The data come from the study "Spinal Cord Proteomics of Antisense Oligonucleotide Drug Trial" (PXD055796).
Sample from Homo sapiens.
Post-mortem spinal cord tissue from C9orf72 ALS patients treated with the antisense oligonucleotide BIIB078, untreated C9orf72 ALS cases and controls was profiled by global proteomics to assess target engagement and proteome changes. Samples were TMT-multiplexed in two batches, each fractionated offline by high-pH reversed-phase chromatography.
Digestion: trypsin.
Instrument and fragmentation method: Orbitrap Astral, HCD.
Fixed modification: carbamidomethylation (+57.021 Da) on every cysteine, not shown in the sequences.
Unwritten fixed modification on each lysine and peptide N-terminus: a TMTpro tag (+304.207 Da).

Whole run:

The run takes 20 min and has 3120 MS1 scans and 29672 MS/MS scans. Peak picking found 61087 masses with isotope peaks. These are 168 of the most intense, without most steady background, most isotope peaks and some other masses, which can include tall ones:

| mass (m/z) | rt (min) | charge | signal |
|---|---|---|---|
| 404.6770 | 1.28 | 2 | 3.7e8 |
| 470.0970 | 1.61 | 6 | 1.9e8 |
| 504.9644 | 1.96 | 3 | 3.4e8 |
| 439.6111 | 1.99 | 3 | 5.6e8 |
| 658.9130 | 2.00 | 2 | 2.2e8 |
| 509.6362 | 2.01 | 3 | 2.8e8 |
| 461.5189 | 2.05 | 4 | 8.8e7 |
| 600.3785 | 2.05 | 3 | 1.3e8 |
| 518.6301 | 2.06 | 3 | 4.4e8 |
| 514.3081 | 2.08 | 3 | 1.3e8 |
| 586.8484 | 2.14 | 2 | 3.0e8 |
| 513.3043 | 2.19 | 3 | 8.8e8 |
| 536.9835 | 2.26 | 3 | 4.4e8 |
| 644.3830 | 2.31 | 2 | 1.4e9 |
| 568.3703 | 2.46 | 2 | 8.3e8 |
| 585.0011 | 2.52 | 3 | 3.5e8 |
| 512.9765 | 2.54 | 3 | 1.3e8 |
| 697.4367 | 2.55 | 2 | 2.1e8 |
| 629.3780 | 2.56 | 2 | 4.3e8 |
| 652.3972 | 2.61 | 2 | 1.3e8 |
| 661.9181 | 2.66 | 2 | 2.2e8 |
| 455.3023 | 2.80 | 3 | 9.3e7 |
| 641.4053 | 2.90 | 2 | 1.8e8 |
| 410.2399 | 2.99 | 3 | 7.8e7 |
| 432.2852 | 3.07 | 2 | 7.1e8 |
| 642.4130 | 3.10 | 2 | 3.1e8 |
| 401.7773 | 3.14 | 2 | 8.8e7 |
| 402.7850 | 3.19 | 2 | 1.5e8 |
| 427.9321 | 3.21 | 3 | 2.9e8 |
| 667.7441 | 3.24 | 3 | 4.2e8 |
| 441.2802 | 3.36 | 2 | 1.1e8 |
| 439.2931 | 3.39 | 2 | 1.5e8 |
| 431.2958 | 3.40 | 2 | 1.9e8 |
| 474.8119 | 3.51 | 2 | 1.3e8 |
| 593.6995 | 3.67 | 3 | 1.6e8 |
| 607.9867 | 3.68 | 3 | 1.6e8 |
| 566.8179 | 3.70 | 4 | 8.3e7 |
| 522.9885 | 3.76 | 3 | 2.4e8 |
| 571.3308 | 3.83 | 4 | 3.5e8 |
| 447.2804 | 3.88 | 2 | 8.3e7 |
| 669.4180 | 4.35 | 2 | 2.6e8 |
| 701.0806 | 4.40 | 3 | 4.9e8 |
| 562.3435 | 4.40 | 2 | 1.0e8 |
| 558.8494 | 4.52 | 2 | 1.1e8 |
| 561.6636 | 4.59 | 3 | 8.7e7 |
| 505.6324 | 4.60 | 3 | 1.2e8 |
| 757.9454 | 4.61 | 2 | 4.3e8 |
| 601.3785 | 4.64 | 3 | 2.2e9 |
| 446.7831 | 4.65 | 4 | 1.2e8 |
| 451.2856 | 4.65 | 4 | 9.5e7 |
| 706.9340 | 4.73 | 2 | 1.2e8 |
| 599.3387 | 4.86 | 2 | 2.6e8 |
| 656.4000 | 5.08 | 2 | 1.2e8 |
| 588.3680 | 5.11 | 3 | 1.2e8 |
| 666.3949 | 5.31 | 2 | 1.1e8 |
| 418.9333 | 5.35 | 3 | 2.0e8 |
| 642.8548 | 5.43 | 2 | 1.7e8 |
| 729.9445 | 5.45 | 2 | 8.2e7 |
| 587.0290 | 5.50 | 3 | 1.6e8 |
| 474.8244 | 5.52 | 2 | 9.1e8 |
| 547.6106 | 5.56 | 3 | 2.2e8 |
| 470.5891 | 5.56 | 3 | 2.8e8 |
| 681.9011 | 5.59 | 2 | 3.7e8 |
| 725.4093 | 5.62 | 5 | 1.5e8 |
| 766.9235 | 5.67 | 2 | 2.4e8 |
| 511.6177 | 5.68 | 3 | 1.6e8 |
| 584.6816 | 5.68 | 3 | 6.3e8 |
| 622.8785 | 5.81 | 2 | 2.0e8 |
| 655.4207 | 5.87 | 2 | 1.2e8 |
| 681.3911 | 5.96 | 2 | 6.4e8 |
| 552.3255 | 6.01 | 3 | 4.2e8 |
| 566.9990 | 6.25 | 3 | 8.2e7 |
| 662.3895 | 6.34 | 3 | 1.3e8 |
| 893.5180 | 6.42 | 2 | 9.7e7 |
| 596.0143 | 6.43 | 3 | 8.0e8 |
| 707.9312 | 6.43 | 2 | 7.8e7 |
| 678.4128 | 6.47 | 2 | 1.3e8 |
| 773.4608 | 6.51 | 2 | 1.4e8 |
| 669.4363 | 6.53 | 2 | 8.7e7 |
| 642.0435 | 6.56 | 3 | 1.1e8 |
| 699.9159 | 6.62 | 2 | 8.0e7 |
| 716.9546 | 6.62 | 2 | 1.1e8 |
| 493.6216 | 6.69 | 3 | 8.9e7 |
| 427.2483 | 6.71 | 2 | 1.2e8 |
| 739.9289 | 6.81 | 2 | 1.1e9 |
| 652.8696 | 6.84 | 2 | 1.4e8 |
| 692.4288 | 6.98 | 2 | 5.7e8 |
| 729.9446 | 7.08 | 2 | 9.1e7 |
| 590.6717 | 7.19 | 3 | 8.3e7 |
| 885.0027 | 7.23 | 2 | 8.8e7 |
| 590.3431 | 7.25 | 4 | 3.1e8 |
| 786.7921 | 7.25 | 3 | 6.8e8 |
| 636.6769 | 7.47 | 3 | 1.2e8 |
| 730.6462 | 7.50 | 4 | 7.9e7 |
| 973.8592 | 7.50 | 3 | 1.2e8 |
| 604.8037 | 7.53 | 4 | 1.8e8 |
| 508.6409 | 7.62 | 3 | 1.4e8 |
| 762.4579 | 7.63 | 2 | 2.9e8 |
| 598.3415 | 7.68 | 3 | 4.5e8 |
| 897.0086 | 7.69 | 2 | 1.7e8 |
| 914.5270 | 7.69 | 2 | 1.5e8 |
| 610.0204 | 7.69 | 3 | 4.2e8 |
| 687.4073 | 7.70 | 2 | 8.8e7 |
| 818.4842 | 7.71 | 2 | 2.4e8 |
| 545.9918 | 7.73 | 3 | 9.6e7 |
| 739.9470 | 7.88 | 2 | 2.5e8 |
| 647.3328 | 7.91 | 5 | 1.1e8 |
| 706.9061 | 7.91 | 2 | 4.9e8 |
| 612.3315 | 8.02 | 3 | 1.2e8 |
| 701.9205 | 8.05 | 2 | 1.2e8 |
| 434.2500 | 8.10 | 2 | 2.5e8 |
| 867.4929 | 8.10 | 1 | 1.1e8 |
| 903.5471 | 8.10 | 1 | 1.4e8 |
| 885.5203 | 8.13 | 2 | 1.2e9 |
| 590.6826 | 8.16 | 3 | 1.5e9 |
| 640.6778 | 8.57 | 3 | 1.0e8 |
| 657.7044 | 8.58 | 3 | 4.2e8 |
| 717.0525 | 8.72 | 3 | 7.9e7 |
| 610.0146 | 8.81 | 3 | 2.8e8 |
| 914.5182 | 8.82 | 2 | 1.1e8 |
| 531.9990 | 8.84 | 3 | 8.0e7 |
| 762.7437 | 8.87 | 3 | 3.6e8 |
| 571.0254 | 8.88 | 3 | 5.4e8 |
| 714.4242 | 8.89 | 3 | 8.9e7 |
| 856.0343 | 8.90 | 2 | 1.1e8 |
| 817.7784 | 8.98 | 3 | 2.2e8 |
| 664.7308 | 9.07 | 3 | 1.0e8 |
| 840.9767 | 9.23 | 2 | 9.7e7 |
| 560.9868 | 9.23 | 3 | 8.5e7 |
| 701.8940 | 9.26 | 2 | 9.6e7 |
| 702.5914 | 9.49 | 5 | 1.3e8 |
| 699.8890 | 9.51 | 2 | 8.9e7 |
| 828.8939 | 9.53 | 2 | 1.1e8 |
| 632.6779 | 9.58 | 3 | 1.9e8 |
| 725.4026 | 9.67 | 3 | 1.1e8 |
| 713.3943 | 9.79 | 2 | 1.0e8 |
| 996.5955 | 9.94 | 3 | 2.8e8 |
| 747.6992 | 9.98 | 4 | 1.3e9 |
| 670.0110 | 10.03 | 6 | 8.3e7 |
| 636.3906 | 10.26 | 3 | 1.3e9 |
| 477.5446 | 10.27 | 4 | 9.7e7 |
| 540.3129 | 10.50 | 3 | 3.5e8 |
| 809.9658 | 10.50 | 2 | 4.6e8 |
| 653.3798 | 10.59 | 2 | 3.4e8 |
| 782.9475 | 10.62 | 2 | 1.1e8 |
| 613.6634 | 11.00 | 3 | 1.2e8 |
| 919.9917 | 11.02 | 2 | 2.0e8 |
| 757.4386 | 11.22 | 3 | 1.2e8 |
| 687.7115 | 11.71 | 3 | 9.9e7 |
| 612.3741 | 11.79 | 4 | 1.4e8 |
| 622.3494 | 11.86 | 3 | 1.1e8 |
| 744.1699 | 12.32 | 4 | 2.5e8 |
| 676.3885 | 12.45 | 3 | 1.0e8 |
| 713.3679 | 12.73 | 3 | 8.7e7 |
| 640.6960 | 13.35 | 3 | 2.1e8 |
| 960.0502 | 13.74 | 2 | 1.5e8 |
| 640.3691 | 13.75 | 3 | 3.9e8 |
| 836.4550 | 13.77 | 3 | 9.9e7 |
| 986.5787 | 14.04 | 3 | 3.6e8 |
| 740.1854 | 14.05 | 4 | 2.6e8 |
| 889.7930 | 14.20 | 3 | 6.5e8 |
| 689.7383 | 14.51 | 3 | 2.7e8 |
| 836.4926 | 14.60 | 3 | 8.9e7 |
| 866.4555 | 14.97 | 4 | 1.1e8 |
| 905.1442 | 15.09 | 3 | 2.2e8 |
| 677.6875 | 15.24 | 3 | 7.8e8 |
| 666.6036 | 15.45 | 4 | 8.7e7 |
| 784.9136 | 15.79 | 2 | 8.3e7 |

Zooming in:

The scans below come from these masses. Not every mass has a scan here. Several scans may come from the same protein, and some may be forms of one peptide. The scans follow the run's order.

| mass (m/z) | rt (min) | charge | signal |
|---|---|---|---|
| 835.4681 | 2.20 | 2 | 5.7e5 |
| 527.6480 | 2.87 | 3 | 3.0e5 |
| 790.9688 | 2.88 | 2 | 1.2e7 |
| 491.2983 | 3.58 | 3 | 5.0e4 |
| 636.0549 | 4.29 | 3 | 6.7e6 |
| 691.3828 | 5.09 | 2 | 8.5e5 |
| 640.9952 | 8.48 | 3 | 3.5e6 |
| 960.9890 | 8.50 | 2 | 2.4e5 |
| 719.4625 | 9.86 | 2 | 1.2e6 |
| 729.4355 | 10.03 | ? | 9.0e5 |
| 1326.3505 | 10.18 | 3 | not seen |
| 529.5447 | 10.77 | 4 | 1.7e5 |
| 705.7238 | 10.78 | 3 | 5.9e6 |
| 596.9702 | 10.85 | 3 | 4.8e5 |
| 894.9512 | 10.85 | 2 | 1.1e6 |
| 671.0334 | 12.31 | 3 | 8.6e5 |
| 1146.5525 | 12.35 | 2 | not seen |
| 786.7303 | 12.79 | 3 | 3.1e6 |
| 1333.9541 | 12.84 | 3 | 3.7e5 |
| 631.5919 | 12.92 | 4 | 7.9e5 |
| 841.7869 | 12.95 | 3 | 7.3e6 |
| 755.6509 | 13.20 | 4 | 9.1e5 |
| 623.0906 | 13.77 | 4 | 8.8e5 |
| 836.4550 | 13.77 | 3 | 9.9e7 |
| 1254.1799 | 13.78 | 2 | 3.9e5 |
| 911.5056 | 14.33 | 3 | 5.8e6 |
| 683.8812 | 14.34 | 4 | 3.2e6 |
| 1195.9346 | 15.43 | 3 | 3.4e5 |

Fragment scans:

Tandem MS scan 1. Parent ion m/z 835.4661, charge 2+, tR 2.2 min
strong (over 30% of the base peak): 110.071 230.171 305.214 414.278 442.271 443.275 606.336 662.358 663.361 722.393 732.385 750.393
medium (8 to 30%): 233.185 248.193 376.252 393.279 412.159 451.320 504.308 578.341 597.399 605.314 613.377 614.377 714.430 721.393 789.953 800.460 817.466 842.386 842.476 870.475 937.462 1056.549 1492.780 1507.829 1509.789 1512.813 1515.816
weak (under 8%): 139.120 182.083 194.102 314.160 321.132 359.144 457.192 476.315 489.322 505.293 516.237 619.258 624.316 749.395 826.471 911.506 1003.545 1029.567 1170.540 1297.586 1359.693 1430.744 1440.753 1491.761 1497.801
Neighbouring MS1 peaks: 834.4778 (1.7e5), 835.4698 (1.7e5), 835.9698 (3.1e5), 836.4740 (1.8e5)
Proposed peptide: AQHTQWYK - firm, 99%
Ions assigned: 305.214 -> cleaved tag; 110.071 -> immonium H; 614.377 -> y2; 1056.549 -> b6; 870.475 -> b5; 504.308 -> b2; 613.377 -> a3; 376.252 -> b1; 842.476 -> a5; 451.320 -> y1; 800.460 -> y3; 826.471 -> precursor-H2O^2+; 1029.567 -> y5; 476.315 -> a2

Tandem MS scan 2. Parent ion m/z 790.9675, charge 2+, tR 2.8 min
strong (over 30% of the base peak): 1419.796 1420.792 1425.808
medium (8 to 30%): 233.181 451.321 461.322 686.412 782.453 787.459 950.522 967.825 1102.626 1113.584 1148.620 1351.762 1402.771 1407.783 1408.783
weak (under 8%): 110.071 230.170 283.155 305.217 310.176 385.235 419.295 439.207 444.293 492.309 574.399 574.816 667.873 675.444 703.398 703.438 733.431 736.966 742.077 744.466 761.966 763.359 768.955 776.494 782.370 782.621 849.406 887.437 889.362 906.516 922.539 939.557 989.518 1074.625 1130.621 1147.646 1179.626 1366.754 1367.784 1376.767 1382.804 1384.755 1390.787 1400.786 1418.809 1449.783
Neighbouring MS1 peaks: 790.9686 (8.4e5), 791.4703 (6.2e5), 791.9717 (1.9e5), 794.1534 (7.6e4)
Proposed peptide: RLETYYK - good, 85%
Ions assigned: 782.453 -> precursor-NH3^2+; 950.522 -> b5-NH3; 1102.626 -> y6-H2O; 461.322 -> b1; 451.321 -> y1; 787.459 -> b4-NH3; 686.412 -> b3-NH3; 1113.584 -> b6-NH3; 675.444 -> a3; 703.438 -> b3; 989.518 -> y5-H2O; 1130.621 -> b6; 305.217 -> cleaved tag; 574.399 -> b2

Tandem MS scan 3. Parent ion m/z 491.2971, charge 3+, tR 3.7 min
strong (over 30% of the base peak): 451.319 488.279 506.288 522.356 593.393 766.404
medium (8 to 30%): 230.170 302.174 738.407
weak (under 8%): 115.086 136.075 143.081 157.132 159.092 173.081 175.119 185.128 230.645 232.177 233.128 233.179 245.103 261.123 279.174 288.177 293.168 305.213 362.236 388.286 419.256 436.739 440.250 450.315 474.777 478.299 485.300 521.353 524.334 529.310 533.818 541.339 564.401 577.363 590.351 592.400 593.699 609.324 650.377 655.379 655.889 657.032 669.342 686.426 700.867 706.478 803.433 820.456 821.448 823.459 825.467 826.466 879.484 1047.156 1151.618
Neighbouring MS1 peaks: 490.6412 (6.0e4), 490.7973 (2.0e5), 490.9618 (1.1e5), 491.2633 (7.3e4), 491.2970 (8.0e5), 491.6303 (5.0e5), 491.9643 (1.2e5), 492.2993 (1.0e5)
Proposed peptide: GGSPYIAAK - firm, 99%
Ions assigned: 766.404 -> b5; 506.288 -> b3; 593.393 -> y3; 522.356 -> y2; 451.319 -> y1; 488.279 -> b3-H2O; 738.407 -> a5; 305.213 -> cleaved tag; 143.081 -> internal-AA; 419.256 -> b2; 706.478 -> y4; 362.236 -> b1; 261.123 -> internal-PY; 879.484 -> b6; 233.128 -> internal-PY-CO; 115.086 -> internal-AA-CO; 157.132 -> internal-IA-CO; 185.128 -> internal-IA; 136.075 -> immonium Y

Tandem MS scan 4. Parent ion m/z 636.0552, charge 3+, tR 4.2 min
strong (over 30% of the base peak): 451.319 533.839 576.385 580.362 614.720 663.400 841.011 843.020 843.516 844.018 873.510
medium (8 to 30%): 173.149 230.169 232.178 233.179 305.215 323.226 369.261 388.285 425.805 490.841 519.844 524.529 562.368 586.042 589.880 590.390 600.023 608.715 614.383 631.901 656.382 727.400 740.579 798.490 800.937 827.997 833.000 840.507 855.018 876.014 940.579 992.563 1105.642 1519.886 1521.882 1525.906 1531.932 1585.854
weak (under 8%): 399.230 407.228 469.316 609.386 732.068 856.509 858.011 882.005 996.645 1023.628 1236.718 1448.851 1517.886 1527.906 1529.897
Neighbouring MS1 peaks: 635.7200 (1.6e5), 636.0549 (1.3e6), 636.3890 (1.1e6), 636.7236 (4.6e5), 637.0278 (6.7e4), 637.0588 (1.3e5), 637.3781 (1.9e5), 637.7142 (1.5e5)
Proposed peptide: KLSEIM(ox)EK - firm, 99%
Ions assigned: 614.720 -> precursor-CH4SO^3+; 533.839 -> b4^2+; 663.400 -> y3-CH4SO; 580.362 -> y2; 451.319 -> y1; 305.215 -> cleaved tag; 369.261 -> b1^2+; 425.805 -> b2^2+; 590.390 -> b5^2+; 992.563 -> y6-CH4SO; 1105.642 -> y7-CH4SO; 727.400 -> y3; 469.316 -> b3^2+

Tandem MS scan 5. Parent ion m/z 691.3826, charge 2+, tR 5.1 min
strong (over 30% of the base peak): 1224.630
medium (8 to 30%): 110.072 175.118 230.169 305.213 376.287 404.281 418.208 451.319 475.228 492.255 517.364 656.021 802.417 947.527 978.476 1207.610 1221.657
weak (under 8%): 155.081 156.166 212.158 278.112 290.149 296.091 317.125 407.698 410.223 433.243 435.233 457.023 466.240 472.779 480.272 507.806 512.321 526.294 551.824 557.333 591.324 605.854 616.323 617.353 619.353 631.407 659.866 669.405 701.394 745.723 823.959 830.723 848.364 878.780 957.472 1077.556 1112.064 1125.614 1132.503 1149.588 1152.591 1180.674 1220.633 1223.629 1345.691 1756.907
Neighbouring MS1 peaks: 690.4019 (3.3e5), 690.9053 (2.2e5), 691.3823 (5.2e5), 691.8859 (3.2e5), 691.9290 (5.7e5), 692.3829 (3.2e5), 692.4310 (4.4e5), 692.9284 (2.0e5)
Proposed peptide: VLNCVGPYR - firm, 99%
Ions assigned: 305.213 -> cleaved tag; 404.281 -> b1; 475.228 -> y4-NH3; 175.118 -> y1; 492.255 -> y4; 947.527 -> b6; 418.208 -> y3-NH3; 978.476 -> y8; 517.364 -> b2; 376.287 -> a1; 631.407 -> b3; 317.125 -> internal-CVG; 435.233 -> y3; 591.324 -> y5; 848.364 -> y7-NH3

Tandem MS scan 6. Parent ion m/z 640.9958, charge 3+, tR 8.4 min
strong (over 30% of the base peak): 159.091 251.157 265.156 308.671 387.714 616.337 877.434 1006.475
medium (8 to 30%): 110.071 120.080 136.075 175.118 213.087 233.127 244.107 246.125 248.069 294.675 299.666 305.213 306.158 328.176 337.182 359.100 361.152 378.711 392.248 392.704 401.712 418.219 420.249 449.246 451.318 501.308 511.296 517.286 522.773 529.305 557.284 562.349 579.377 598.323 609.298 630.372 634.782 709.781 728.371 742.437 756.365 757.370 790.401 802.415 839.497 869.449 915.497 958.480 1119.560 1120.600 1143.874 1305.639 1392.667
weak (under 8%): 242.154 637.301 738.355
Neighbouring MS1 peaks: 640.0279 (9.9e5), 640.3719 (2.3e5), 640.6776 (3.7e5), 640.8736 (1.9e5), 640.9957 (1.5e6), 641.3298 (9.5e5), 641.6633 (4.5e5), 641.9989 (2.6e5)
Proposed peptide: SHSWLESCIVGWR - firm, 99%
Ions assigned: 159.091 -> immonium W; 1006.475 -> y8; 877.434 -> y7; 616.337 -> b3; 265.156 -> b2^2+; 308.671 -> b3^2+; 1119.560 -> y9; 401.712 -> b4^2+; 522.773 -> b6^2+; 598.323 -> b3-H2O; 392.248 -> b1; 110.071 -> immonium H; 630.372 -> y5; 517.286 -> y4; 299.666 -> b3-H2O^2+; 392.704 -> b4-H2O^2+; 790.401 -> y6; 175.118 -> y1; 529.305 -> b2; 449.246 -> b5-H2O^2+; 418.219 -> y3; 248.069 -> internal-SC; 244.107 -> internal-GW; 756.365 -> y12-H2O^2+; 915.497 -> b5; 1392.667 -> y11; 1305.639 -> y10; 305.213 -> cleaved tag; 501.308 -> a2; 557.284 -> b7-H2O^2+; 802.415 -> b4; 361.152 -> internal-SCI; 511.296 -> b2-H2O; 637.301 -> b8-H2O^2+

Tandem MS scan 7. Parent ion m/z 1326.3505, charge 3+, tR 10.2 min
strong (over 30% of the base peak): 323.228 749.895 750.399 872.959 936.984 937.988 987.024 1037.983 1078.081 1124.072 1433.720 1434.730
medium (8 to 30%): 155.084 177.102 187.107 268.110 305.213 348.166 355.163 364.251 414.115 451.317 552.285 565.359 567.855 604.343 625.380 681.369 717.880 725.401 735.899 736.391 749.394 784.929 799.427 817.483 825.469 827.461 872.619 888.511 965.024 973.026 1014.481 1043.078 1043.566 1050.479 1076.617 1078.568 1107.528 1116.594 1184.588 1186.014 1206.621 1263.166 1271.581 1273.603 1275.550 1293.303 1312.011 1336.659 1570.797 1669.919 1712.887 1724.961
Proposed peptide: not identified

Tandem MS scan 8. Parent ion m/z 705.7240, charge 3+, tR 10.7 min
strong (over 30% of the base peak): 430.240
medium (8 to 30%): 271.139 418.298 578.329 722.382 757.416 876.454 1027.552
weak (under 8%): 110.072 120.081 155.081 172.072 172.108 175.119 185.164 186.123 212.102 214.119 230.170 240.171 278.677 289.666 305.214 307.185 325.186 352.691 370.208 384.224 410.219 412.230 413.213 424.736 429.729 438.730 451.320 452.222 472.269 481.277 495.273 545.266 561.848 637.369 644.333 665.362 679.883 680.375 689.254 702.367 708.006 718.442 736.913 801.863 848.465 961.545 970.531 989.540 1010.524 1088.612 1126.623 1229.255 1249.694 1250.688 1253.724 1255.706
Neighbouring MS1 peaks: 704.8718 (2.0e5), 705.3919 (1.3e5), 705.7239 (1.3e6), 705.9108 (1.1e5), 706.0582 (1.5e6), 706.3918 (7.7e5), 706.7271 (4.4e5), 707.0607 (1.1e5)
Proposed peptide: LCSGPGIVGNVLVDPSAR - firm, 99%
Ions assigned: 430.240 -> y4; 722.382 -> b4; 876.454 -> b6; 757.416 -> y7; 1027.552 -> y10; 271.139 -> internal-VGN; 418.298 -> b1; 578.329 -> b2; 665.362 -> b3; 175.119 -> y1; 989.540 -> b7; 644.333 -> y6; 1126.623 -> y11; 545.266 -> y5; 1088.612 -> b8; 155.081 -> internal-GP; 172.072 -> internal-GN; 413.213 -> y4-NH3; 961.545 -> a7; 1010.524 -> y10-NH3; 970.531 -> y9; 384.224 -> internal-IVGN; 212.102 -> internal-GPG; 412.230 -> y4-H2O; 848.465 -> a6; 305.214 -> cleaved tag; 186.123 -> internal-NV-CO; 370.208 -> y7-H2O^2+; 637.369 -> a3; 325.186 -> internal-GPGI; 214.119 -> internal-NV

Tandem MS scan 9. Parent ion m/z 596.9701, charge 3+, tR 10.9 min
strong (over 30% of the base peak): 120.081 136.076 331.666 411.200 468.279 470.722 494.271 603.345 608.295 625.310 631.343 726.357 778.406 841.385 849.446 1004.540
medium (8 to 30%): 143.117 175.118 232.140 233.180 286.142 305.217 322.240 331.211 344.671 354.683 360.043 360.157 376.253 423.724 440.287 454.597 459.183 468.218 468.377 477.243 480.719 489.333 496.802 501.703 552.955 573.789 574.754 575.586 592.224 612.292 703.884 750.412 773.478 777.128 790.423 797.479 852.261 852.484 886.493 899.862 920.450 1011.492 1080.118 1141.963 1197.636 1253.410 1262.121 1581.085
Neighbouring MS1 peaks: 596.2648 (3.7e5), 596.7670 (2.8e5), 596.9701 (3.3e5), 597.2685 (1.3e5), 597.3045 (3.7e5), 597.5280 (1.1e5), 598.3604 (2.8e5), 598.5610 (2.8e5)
Proposed peptide: YYFAVDTMYVGR - firm, 99%
Ions assigned: 120.081 -> immonium F; 631.343 -> b2; 778.406 -> b3; 849.446 -> b4; 494.271 -> y4; 841.385 -> y7; 136.076 -> immonium Y; 726.357 -> y6; 625.310 -> y5; 603.345 -> a2; 468.279 -> b1; 232.140 -> y2; 750.412 -> a3; 331.211 -> y3; 175.118 -> y1; 440.287 -> a1; 354.683 -> y6-H2O^2+; 1011.492 -> y9; 477.243 -> y4-NH3

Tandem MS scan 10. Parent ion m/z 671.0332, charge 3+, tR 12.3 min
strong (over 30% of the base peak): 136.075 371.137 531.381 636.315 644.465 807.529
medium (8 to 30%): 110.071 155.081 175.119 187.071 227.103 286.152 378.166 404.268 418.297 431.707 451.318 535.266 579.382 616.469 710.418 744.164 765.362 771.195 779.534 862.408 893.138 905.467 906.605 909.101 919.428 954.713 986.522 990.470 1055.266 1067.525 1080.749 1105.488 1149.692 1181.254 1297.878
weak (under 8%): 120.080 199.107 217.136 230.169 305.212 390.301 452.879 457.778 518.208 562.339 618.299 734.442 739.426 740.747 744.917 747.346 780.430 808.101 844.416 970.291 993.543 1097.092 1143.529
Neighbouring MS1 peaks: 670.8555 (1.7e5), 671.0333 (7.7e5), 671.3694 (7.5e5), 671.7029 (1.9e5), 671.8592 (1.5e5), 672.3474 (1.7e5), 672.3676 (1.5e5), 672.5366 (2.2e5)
Proposed peptide: LLLYVDAGPETMTQR - firm, 99%
Ions assigned: 644.465 -> b3; 136.075 -> immonium Y; 531.381 -> b2; 807.529 -> b4; 636.315 -> y5; 418.297 -> b1; 431.707 -> y7^2+; 1105.488 -> y10; 862.408 -> y7; 919.428 -> y8; 906.605 -> b5; 779.534 -> a4; 1149.692 -> b8; 990.470 -> y9; 175.119 -> y1; 616.469 -> a3; 378.166 -> internal-YVD; 535.266 -> y4; 765.362 -> y6; 187.071 -> internal-DA; 155.081 -> internal-GP; 286.152 -> y2-NH3; 227.103 -> internal-PE; 390.301 -> a1; 305.212 -> cleaved tag; 618.299 -> y5-H2O; 199.107 -> internal-PE-CO; 747.346 -> y6-H2O

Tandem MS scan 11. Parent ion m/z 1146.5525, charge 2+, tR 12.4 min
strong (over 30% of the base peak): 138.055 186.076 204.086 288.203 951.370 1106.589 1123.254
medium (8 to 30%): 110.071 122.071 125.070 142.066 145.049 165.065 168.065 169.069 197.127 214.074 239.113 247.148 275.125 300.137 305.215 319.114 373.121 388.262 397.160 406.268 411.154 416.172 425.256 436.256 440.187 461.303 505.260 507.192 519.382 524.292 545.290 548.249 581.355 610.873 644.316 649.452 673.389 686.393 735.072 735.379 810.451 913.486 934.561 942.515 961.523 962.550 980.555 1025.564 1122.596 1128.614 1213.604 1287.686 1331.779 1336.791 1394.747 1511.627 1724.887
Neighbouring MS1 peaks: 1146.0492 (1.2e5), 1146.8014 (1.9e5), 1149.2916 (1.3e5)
Proposed peptide: no peptide assigned

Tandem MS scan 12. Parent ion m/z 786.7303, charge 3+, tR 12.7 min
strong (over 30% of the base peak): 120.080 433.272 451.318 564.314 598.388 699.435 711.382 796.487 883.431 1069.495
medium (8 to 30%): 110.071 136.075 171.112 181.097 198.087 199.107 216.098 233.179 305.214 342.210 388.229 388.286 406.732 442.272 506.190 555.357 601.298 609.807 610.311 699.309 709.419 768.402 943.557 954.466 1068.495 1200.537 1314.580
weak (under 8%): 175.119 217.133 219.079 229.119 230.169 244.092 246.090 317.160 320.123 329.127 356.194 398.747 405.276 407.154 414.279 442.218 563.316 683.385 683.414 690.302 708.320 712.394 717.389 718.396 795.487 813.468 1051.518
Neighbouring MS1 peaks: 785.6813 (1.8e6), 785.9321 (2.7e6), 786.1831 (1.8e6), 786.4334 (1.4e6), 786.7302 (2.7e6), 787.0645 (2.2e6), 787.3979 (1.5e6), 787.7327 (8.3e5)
Proposed peptide: QMFGN(deam)ADMNTFPTFK - firm, 99%
Ions assigned: 796.487 -> y4; 1069.495 -> b7; 120.080 -> immonium F; 433.272 -> b1; 883.431 -> b5; 451.318 -> y1; 564.314 -> b2; 598.388 -> y2; 699.435 -> y3; 711.382 -> b3; 305.214 -> cleaved tag; 198.087 -> internal-NT-H2O; 216.098 -> internal-NT; 1200.537 -> b8; 943.557 -> y5; 1314.580 -> b9; 181.097 -> internal-PT-H2O; 171.112 -> internal-PT-CO; 768.402 -> b4; 954.466 -> b6; 199.107 -> internal-PT; 398.747 -> y4^2+; 244.092 -> internal-GN(deam)A; 320.123 -> internal-FGN(deam); 246.090 -> internal-MN; 683.385 -> a3; 405.276 -> a1

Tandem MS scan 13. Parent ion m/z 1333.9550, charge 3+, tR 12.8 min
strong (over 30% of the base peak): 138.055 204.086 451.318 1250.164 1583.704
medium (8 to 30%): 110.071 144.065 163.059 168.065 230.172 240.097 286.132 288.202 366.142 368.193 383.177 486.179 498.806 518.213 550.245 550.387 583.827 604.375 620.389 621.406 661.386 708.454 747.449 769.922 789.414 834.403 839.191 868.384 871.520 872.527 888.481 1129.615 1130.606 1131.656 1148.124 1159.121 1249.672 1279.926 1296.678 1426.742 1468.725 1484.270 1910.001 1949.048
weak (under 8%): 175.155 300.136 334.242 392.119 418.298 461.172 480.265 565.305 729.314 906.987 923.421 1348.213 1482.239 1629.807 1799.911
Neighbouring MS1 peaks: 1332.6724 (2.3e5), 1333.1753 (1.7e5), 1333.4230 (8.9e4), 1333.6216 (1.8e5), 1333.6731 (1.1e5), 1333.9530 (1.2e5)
Proposed peptide: LWN(HexNAc2Hex8)STFLEEYSAVK via the M+2 peak - good, 90%
Ions assigned: 204.086 -> HexNAc; 138.055 -> HexNAc fragment; 1250.164 -> Y1^2+ 13C; 451.318 -> y1; 550.387 -> y2; 1249.672 -> Y1^2+; 1148.124 -> Y0^2+; 168.065 -> HexNAc-2H2O; 366.142 -> HexHexNAc; 872.527 -> y5 13C; 888.481 -> b5-H2O; 789.414 -> y11^2+; 604.375 -> b2; 871.520 -> y5; 144.065 -> HexNAc fragment; 708.454 -> y4; 1129.615 -> y7; 418.298 -> b1; 565.305 -> y7^2+

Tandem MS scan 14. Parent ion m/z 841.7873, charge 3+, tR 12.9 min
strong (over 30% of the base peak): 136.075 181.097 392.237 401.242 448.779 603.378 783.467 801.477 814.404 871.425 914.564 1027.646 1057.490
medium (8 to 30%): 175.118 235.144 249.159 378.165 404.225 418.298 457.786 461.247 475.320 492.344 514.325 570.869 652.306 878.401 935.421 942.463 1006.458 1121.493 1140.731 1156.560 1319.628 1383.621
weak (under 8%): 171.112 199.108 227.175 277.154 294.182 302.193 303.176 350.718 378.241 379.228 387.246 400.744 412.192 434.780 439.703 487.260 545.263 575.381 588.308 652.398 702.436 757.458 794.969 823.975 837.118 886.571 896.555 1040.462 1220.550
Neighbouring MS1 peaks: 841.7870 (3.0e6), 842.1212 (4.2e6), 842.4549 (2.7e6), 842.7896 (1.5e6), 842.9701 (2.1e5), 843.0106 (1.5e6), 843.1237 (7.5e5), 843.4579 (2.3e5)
Proposed peptide: IGQPTLLLYVDAGPETM(ox)TQR - firm, 99%
Ions assigned: 603.378 -> b3; 914.564 -> b6; 871.425 -> y8-CH4SO; 783.467 -> b5-H2O; 181.097 -> internal-PT-H2O; 814.404 -> y7-CH4SO; 801.477 -> b5; 1057.490 -> y10-CH4SO; 1027.646 -> b7; 136.075 -> immonium Y; 878.401 -> y7; 418.298 -> b1; 942.463 -> y9-CH4SO; 935.421 -> y8; 1156.560 -> y11-CH4SO; 1006.458 -> y9; 1121.493 -> y10; 1140.731 -> b8; 175.118 -> y1; 475.320 -> b2; 652.306 -> y5; 1319.628 -> y12-CH4SO; 249.159 -> internal-LY-CO; 378.165 -> internal-YVD; 404.225 -> y3; 1383.621 -> y12; 886.571 -> a6; 575.381 -> a3; 588.308 -> y5-CH4SO; 199.108 -> internal-PT; 1220.550 -> y11; 227.175 -> internal-LL; 896.555 -> b6-H2O; 439.703 -> y7^2+; 277.154 -> internal-LY; 303.176 -> y2; 171.112 -> internal-PT-CO; 487.260 -> y4-CH4SO

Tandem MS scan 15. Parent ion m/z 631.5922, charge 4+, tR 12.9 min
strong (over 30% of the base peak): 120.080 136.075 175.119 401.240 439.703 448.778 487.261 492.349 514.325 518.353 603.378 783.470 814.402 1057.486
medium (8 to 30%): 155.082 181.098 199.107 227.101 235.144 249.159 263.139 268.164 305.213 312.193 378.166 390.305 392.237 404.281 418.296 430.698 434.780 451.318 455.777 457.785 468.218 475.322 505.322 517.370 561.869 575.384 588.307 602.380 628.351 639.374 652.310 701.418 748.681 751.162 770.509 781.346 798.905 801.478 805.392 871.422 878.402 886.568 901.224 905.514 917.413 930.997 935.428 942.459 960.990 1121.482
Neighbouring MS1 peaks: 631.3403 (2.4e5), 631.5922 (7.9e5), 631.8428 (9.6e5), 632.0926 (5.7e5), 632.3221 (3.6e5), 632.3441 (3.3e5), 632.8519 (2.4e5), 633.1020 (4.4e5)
Same neutral mass as scan 14, at another charge and at about the same time. Recurring here: scan 14's b3, b5, y1, y5, y7, y7^2+, y8 and y10.
Proposed peptide: IGQPTLLLYVDAGPETM(ox)TQR - firm, 99%
Ions assigned: 603.378 -> b3; 136.075 -> immonium Y; 783.470 -> b5-H2O; 439.703 -> y7^2+; 1057.486 -> y10-CH4SO; 814.402 -> y7-CH4SO; 175.119 -> y1; 487.261 -> y4-CH4SO; 430.698 -> y7-H2O^2+; 418.296 -> b1; 871.422 -> y8-CH4SO; 781.346 -> y6; 652.310 -> y5; 588.307 -> y5-CH4SO; 305.213 -> cleaved tag; 475.322 -> b2; 878.402 -> y7; 378.166 -> internal-YVD; 1121.482 -> y10; 942.459 -> y9-CH4SO; 917.413 -> y8-H2O; 801.478 -> b5; 935.428 -> y8; 390.305 -> a1; 960.990 -> y17^2+; 468.218 -> y8^2+; 701.418 -> internal-PTLLLY; 575.384 -> a3; 312.193 -> internal-PTL; 805.392 -> y14^2+

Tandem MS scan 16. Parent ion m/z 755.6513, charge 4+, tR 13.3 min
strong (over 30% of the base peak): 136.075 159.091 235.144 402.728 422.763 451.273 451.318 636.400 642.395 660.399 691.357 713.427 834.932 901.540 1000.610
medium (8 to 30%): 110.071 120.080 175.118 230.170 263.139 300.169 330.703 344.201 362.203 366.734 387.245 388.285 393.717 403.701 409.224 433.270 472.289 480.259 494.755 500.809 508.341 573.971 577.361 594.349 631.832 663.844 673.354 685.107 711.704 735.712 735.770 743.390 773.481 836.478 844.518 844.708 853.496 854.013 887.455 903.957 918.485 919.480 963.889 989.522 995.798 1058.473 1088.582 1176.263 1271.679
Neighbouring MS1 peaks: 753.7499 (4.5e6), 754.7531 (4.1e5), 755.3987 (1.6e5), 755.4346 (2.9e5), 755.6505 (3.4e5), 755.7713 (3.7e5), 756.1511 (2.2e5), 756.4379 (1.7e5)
Proposed peptide: QEELGGAVYVYLNQGGHWAGISPLR via the M+1 peak - good, 90%
Ions assigned: 159.091 -> immonium W; 136.075 -> immonium Y; 691.357 -> b3; 642.395 -> y6; 834.932 -> y15^2+; 713.427 -> y7; 175.118 -> y1; 110.071 -> immonium H; 433.270 -> b1; 673.354 -> b3-H2O; 989.522 -> b7; 1088.582 -> b8; 472.289 -> y4; 918.485 -> b6

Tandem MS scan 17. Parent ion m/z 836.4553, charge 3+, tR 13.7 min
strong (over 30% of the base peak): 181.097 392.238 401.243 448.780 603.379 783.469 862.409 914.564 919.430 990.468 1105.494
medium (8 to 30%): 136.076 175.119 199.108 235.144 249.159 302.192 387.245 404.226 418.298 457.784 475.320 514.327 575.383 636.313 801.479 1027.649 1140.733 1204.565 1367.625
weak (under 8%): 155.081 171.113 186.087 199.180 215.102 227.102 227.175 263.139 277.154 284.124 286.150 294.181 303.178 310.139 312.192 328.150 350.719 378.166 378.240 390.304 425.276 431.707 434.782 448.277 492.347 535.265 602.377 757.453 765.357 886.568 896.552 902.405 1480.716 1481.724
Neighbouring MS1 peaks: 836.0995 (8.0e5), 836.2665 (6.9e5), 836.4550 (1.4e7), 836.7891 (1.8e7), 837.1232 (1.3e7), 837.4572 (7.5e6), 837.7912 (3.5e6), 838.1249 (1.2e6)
Compared with scan 15, the neutral mass is about 16.00 Da lighter. Recurring here: that scan's b1, b2, b3, b5 and y1. Shifted by that mass, divided by the ion's charge: scan 15's y5 to 636.313, y6 to 765.357, y7 to 862.409, y7^2+ to 431.707, y8 to 919.430.
Proposed peptide: IGQPTLLLYVDAGPETMTQR - firm, 99%
Ions assigned: 603.379 -> b3; 919.430 -> y8; 914.564 -> b6; 990.468 -> y9; 783.469 -> b5-H2O; 862.409 -> y7; 181.097 -> internal-PT-H2O; 1105.494 -> y10; 136.076 -> immonium Y; 801.479 -> b5; 418.298 -> b1; 1027.649 -> b7; 175.119 -> y1; 1204.565 -> y11; 636.313 -> y5; 1367.625 -> y12; 475.320 -> b2; 235.144 -> internal-YV-CO; 199.108 -> internal-PT; 1140.733 -> b8; 575.383 -> a3; 404.226 -> y3; 249.159 -> internal-LY-CO; 378.166 -> internal-YVD; 294.181 -> internal-PTL-H2O; 535.265 -> y4; 227.102 -> internal-PE; 227.175 -> internal-LL; 896.552 -> b6-H2O; 171.113 -> internal-PT-CO; 277.154 -> internal-LY; 263.139 -> internal-YV; 328.150 -> internal-PET; 199.180 -> internal-LL-CO; 303.178 -> y2; 1481.724 -> y13 13C; 1480.716 -> y13; 286.150 -> y2-NH3; 765.357 -> y6; 186.087 -> internal-GQ; 431.707 -> y7^2+; 312.192 -> internal-PTL; 284.124 -> internal-GPE; 310.139 -> internal-PET-H2O; 902.405 -> y8-NH3; 886.568 -> a6; 390.304 -> a1; 155.081 -> internal-GP; 425.276 -> internal-PTLL; 215.102 -> internal-VD

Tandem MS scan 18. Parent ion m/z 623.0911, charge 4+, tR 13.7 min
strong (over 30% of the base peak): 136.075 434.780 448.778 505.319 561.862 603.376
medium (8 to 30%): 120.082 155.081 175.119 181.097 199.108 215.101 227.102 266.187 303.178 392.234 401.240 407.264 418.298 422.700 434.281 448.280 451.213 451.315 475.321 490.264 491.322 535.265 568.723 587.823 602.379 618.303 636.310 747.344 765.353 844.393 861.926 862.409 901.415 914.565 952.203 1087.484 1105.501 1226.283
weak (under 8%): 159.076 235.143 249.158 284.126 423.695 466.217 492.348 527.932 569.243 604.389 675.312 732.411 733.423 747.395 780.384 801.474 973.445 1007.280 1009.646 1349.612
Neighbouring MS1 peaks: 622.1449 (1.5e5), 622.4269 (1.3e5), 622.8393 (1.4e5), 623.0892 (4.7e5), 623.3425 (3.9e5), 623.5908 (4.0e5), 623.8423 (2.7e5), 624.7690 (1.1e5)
Proposed peptide: no confident match

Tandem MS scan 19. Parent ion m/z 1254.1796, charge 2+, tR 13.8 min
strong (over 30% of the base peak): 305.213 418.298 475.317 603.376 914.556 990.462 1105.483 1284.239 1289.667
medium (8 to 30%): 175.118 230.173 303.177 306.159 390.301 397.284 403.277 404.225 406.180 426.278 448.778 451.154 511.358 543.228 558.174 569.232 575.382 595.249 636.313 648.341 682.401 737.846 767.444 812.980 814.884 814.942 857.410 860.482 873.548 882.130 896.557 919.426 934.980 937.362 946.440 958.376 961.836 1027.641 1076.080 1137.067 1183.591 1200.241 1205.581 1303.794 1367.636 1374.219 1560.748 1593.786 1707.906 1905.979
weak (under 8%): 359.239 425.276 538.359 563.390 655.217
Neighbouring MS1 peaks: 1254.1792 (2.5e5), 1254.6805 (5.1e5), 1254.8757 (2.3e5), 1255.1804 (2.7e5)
The same neutral mass as scan 17, at another charge and at about the same time. Shared peaks include scan 17's y1, y2, y3, y5, y8, y9, y10 and y12.
Proposed peptide: IGQPTLLLYVDAGPETMTQR - firm, 99%
Ions assigned: 603.376 -> b3; 418.298 -> b1; 990.462 -> y9; 475.317 -> b2; 914.556 -> b6; 1105.483 -> y10; 305.213 -> cleaved tag; 636.313 -> y5; 919.426 -> y8; 303.177 -> y2; 575.382 -> a3; 1027.641 -> b7; 390.301 -> a1; 896.557 -> b6-H2O; 1367.636 -> y12; 404.225 -> y3; 1593.786 -> y14; 175.118 -> y1; 1303.794 -> b9; 425.276 -> internal-PTLL; 538.359 -> internal-PTLLL

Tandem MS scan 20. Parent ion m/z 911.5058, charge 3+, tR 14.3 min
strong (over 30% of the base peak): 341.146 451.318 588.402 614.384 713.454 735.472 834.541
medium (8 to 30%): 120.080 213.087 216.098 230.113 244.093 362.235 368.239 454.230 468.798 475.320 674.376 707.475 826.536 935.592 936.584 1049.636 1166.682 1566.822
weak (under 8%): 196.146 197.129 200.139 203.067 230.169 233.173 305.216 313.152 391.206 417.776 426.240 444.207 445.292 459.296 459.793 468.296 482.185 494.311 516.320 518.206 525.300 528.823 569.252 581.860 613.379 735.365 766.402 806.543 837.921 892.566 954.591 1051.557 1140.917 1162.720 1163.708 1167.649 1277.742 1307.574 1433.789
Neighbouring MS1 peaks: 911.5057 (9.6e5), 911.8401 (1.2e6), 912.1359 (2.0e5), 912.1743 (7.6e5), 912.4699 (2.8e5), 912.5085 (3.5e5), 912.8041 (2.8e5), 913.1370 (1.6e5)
Proposed peptide: GLLFVTNIDSSDPDQLVYK - firm, 99%
Ions assigned: 614.384 -> y2; 735.472 -> b4; 451.318 -> y1; 588.402 -> b3; 341.146 -> internal-PDQ; 713.454 -> y3; 834.541 -> b5; 475.320 -> b2; 120.080 -> immonium F; 213.087 -> internal-DP; 1049.636 -> b7; 826.536 -> y4; 1166.682 -> y7; 707.475 -> a4; 454.230 -> internal-PDQL; 362.235 -> b1; 1566.822 -> b12; 244.093 -> internal-DQ; 935.592 -> b6; 216.098 -> internal-TN; 444.207 -> internal-TNID; 1277.742 -> b9; 1162.720 -> b8; 305.216 -> cleaved tag; 954.591 -> y5; 203.067 -> internal-DS; 806.543 -> a5; 1433.789 -> b11-H2O

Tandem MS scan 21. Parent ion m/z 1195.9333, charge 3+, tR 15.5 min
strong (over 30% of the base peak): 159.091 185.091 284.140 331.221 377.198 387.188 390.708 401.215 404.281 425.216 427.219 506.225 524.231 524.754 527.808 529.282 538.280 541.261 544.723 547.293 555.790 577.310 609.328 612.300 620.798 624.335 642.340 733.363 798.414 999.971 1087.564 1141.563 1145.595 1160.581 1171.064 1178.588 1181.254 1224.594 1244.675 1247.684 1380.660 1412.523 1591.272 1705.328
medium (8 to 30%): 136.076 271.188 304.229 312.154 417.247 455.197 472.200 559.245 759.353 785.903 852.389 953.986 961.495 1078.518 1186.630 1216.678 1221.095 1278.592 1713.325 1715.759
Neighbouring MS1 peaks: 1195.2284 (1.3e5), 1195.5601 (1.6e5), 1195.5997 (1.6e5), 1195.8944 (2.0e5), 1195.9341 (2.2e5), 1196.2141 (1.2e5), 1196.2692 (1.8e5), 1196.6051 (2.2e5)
Proposed peptide: VCFSYIAVPSSYSPTVALDYVLDADTDRR via the M+1 peak - good, 90%
Ions assigned: 612.300 -> y10^2+; 1171.064 -> y21^2+; 1244.675 -> b8; 547.293 -> y4; 1591.272 -> y28^2+; 1145.595 -> b7; 404.281 -> b1; 331.221 -> y2; 733.363 -> y6; 529.282 -> y4-H2O; 798.414 -> b4; 136.076 -> immonium Y; 961.495 -> b5; 1216.678 -> a8; 953.986 -> y17^2+

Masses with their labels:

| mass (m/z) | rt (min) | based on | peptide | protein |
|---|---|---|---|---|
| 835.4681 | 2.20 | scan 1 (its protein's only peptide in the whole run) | AQHTQWYK | RAB11FIP5 (rests on one peptide) |
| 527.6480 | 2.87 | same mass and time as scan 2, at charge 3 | RLETYYK | AK1 |
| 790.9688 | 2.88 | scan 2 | RLETYYK | AK1 |
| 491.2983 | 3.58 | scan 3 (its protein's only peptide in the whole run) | GGSPYIAAK | DNAJC19 (rests on one peptide) |
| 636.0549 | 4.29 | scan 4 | KLSEIM(ox)EK | AK1 |
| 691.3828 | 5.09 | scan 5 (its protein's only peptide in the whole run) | VLNCVGPYR | SCCPDH (rests on one peptide) |
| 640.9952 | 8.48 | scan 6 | SHSWLESCIVGWR | GMPPB |
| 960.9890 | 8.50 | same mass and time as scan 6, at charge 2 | SHSWLESCIVGWR | GMPPB |
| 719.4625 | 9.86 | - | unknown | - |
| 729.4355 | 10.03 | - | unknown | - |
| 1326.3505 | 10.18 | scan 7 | unknown | - |
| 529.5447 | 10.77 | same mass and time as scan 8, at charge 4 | LCSGPGIVGNVLVDPSAR | GMPPB |
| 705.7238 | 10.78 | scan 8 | LCSGPGIVGNVLVDPSAR | GMPPB |
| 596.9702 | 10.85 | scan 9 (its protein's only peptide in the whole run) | YYFAVDTMYVGR | YIF1B (rests on one peptide) |
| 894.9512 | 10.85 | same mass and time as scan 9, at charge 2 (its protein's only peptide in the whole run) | YYFAVDTMYVGR | YIF1B (rests on one peptide) |
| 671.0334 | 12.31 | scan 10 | LLLYVDAGPETMTQR | AK1 |
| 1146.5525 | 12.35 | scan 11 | unknown | - |
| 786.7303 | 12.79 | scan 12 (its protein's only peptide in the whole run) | QMFGN(deam)ADMNTFPTFK | ATP5PF (rests on one peptide) |
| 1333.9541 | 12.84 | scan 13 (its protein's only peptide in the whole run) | LWN(HexNAc2Hex8)STFLEEYSAVK via the M+2 peak | ITGA7 (rests on one peptide) |
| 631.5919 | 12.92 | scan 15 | IGQPTLLLYVDAGPETM(ox)TQR | AK1 |
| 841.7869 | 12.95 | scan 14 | IGQPTLLLYVDAGPETM(ox)TQR | AK1 |
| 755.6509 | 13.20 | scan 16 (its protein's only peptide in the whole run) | QEELGGAVYVYLNQGGHWAGISPLR via the M+1 peak | ITGA7 (rests on one peptide) |
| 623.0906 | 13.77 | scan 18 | unknown | - |
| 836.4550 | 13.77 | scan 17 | IGQPTLLLYVDAGPETMTQR | AK1 |
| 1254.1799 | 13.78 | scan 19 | IGQPTLLLYVDAGPETMTQR | AK1 |
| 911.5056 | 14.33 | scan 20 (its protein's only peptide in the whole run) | GLLFVTNIDSSDPDQLVYK | ITGA7 (rests on one peptide) |
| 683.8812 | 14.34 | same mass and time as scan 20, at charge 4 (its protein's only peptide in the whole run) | GLLFVTNIDSSDPDQLVYK | ITGA7 (rests on one peptide) |
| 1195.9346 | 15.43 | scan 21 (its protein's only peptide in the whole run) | VCFSYIAVPSSYSPTVALDYVLDADTDRR via the M+1 peak | ITGA7 (rests on one peptide) |

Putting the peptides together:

- Scans 2, 4, 10, 14, 15, 17 and 19: 4 peptides of Adenylate kinase isoenzyme 1 (AK1, P00568). These scans cover residues 56-63, 109-128 and 149-155 of its 194 residues.
- Scans 6 and 8: 2 peptides of Mannose-1-phosphate guanylyltransferase catalytic subunit beta (GMPPB, Q9Y5P6). These scans cover residues 244-261 and 299-311 of its 360 residues.
- Scans 13, 16, 20 and 21: 4 peptides of Integrin alpha-7 (ITGA7, Q13683). These scans cover residues 268-286, 392-416, 551-579 and 1023-1036 of its 1181 residues.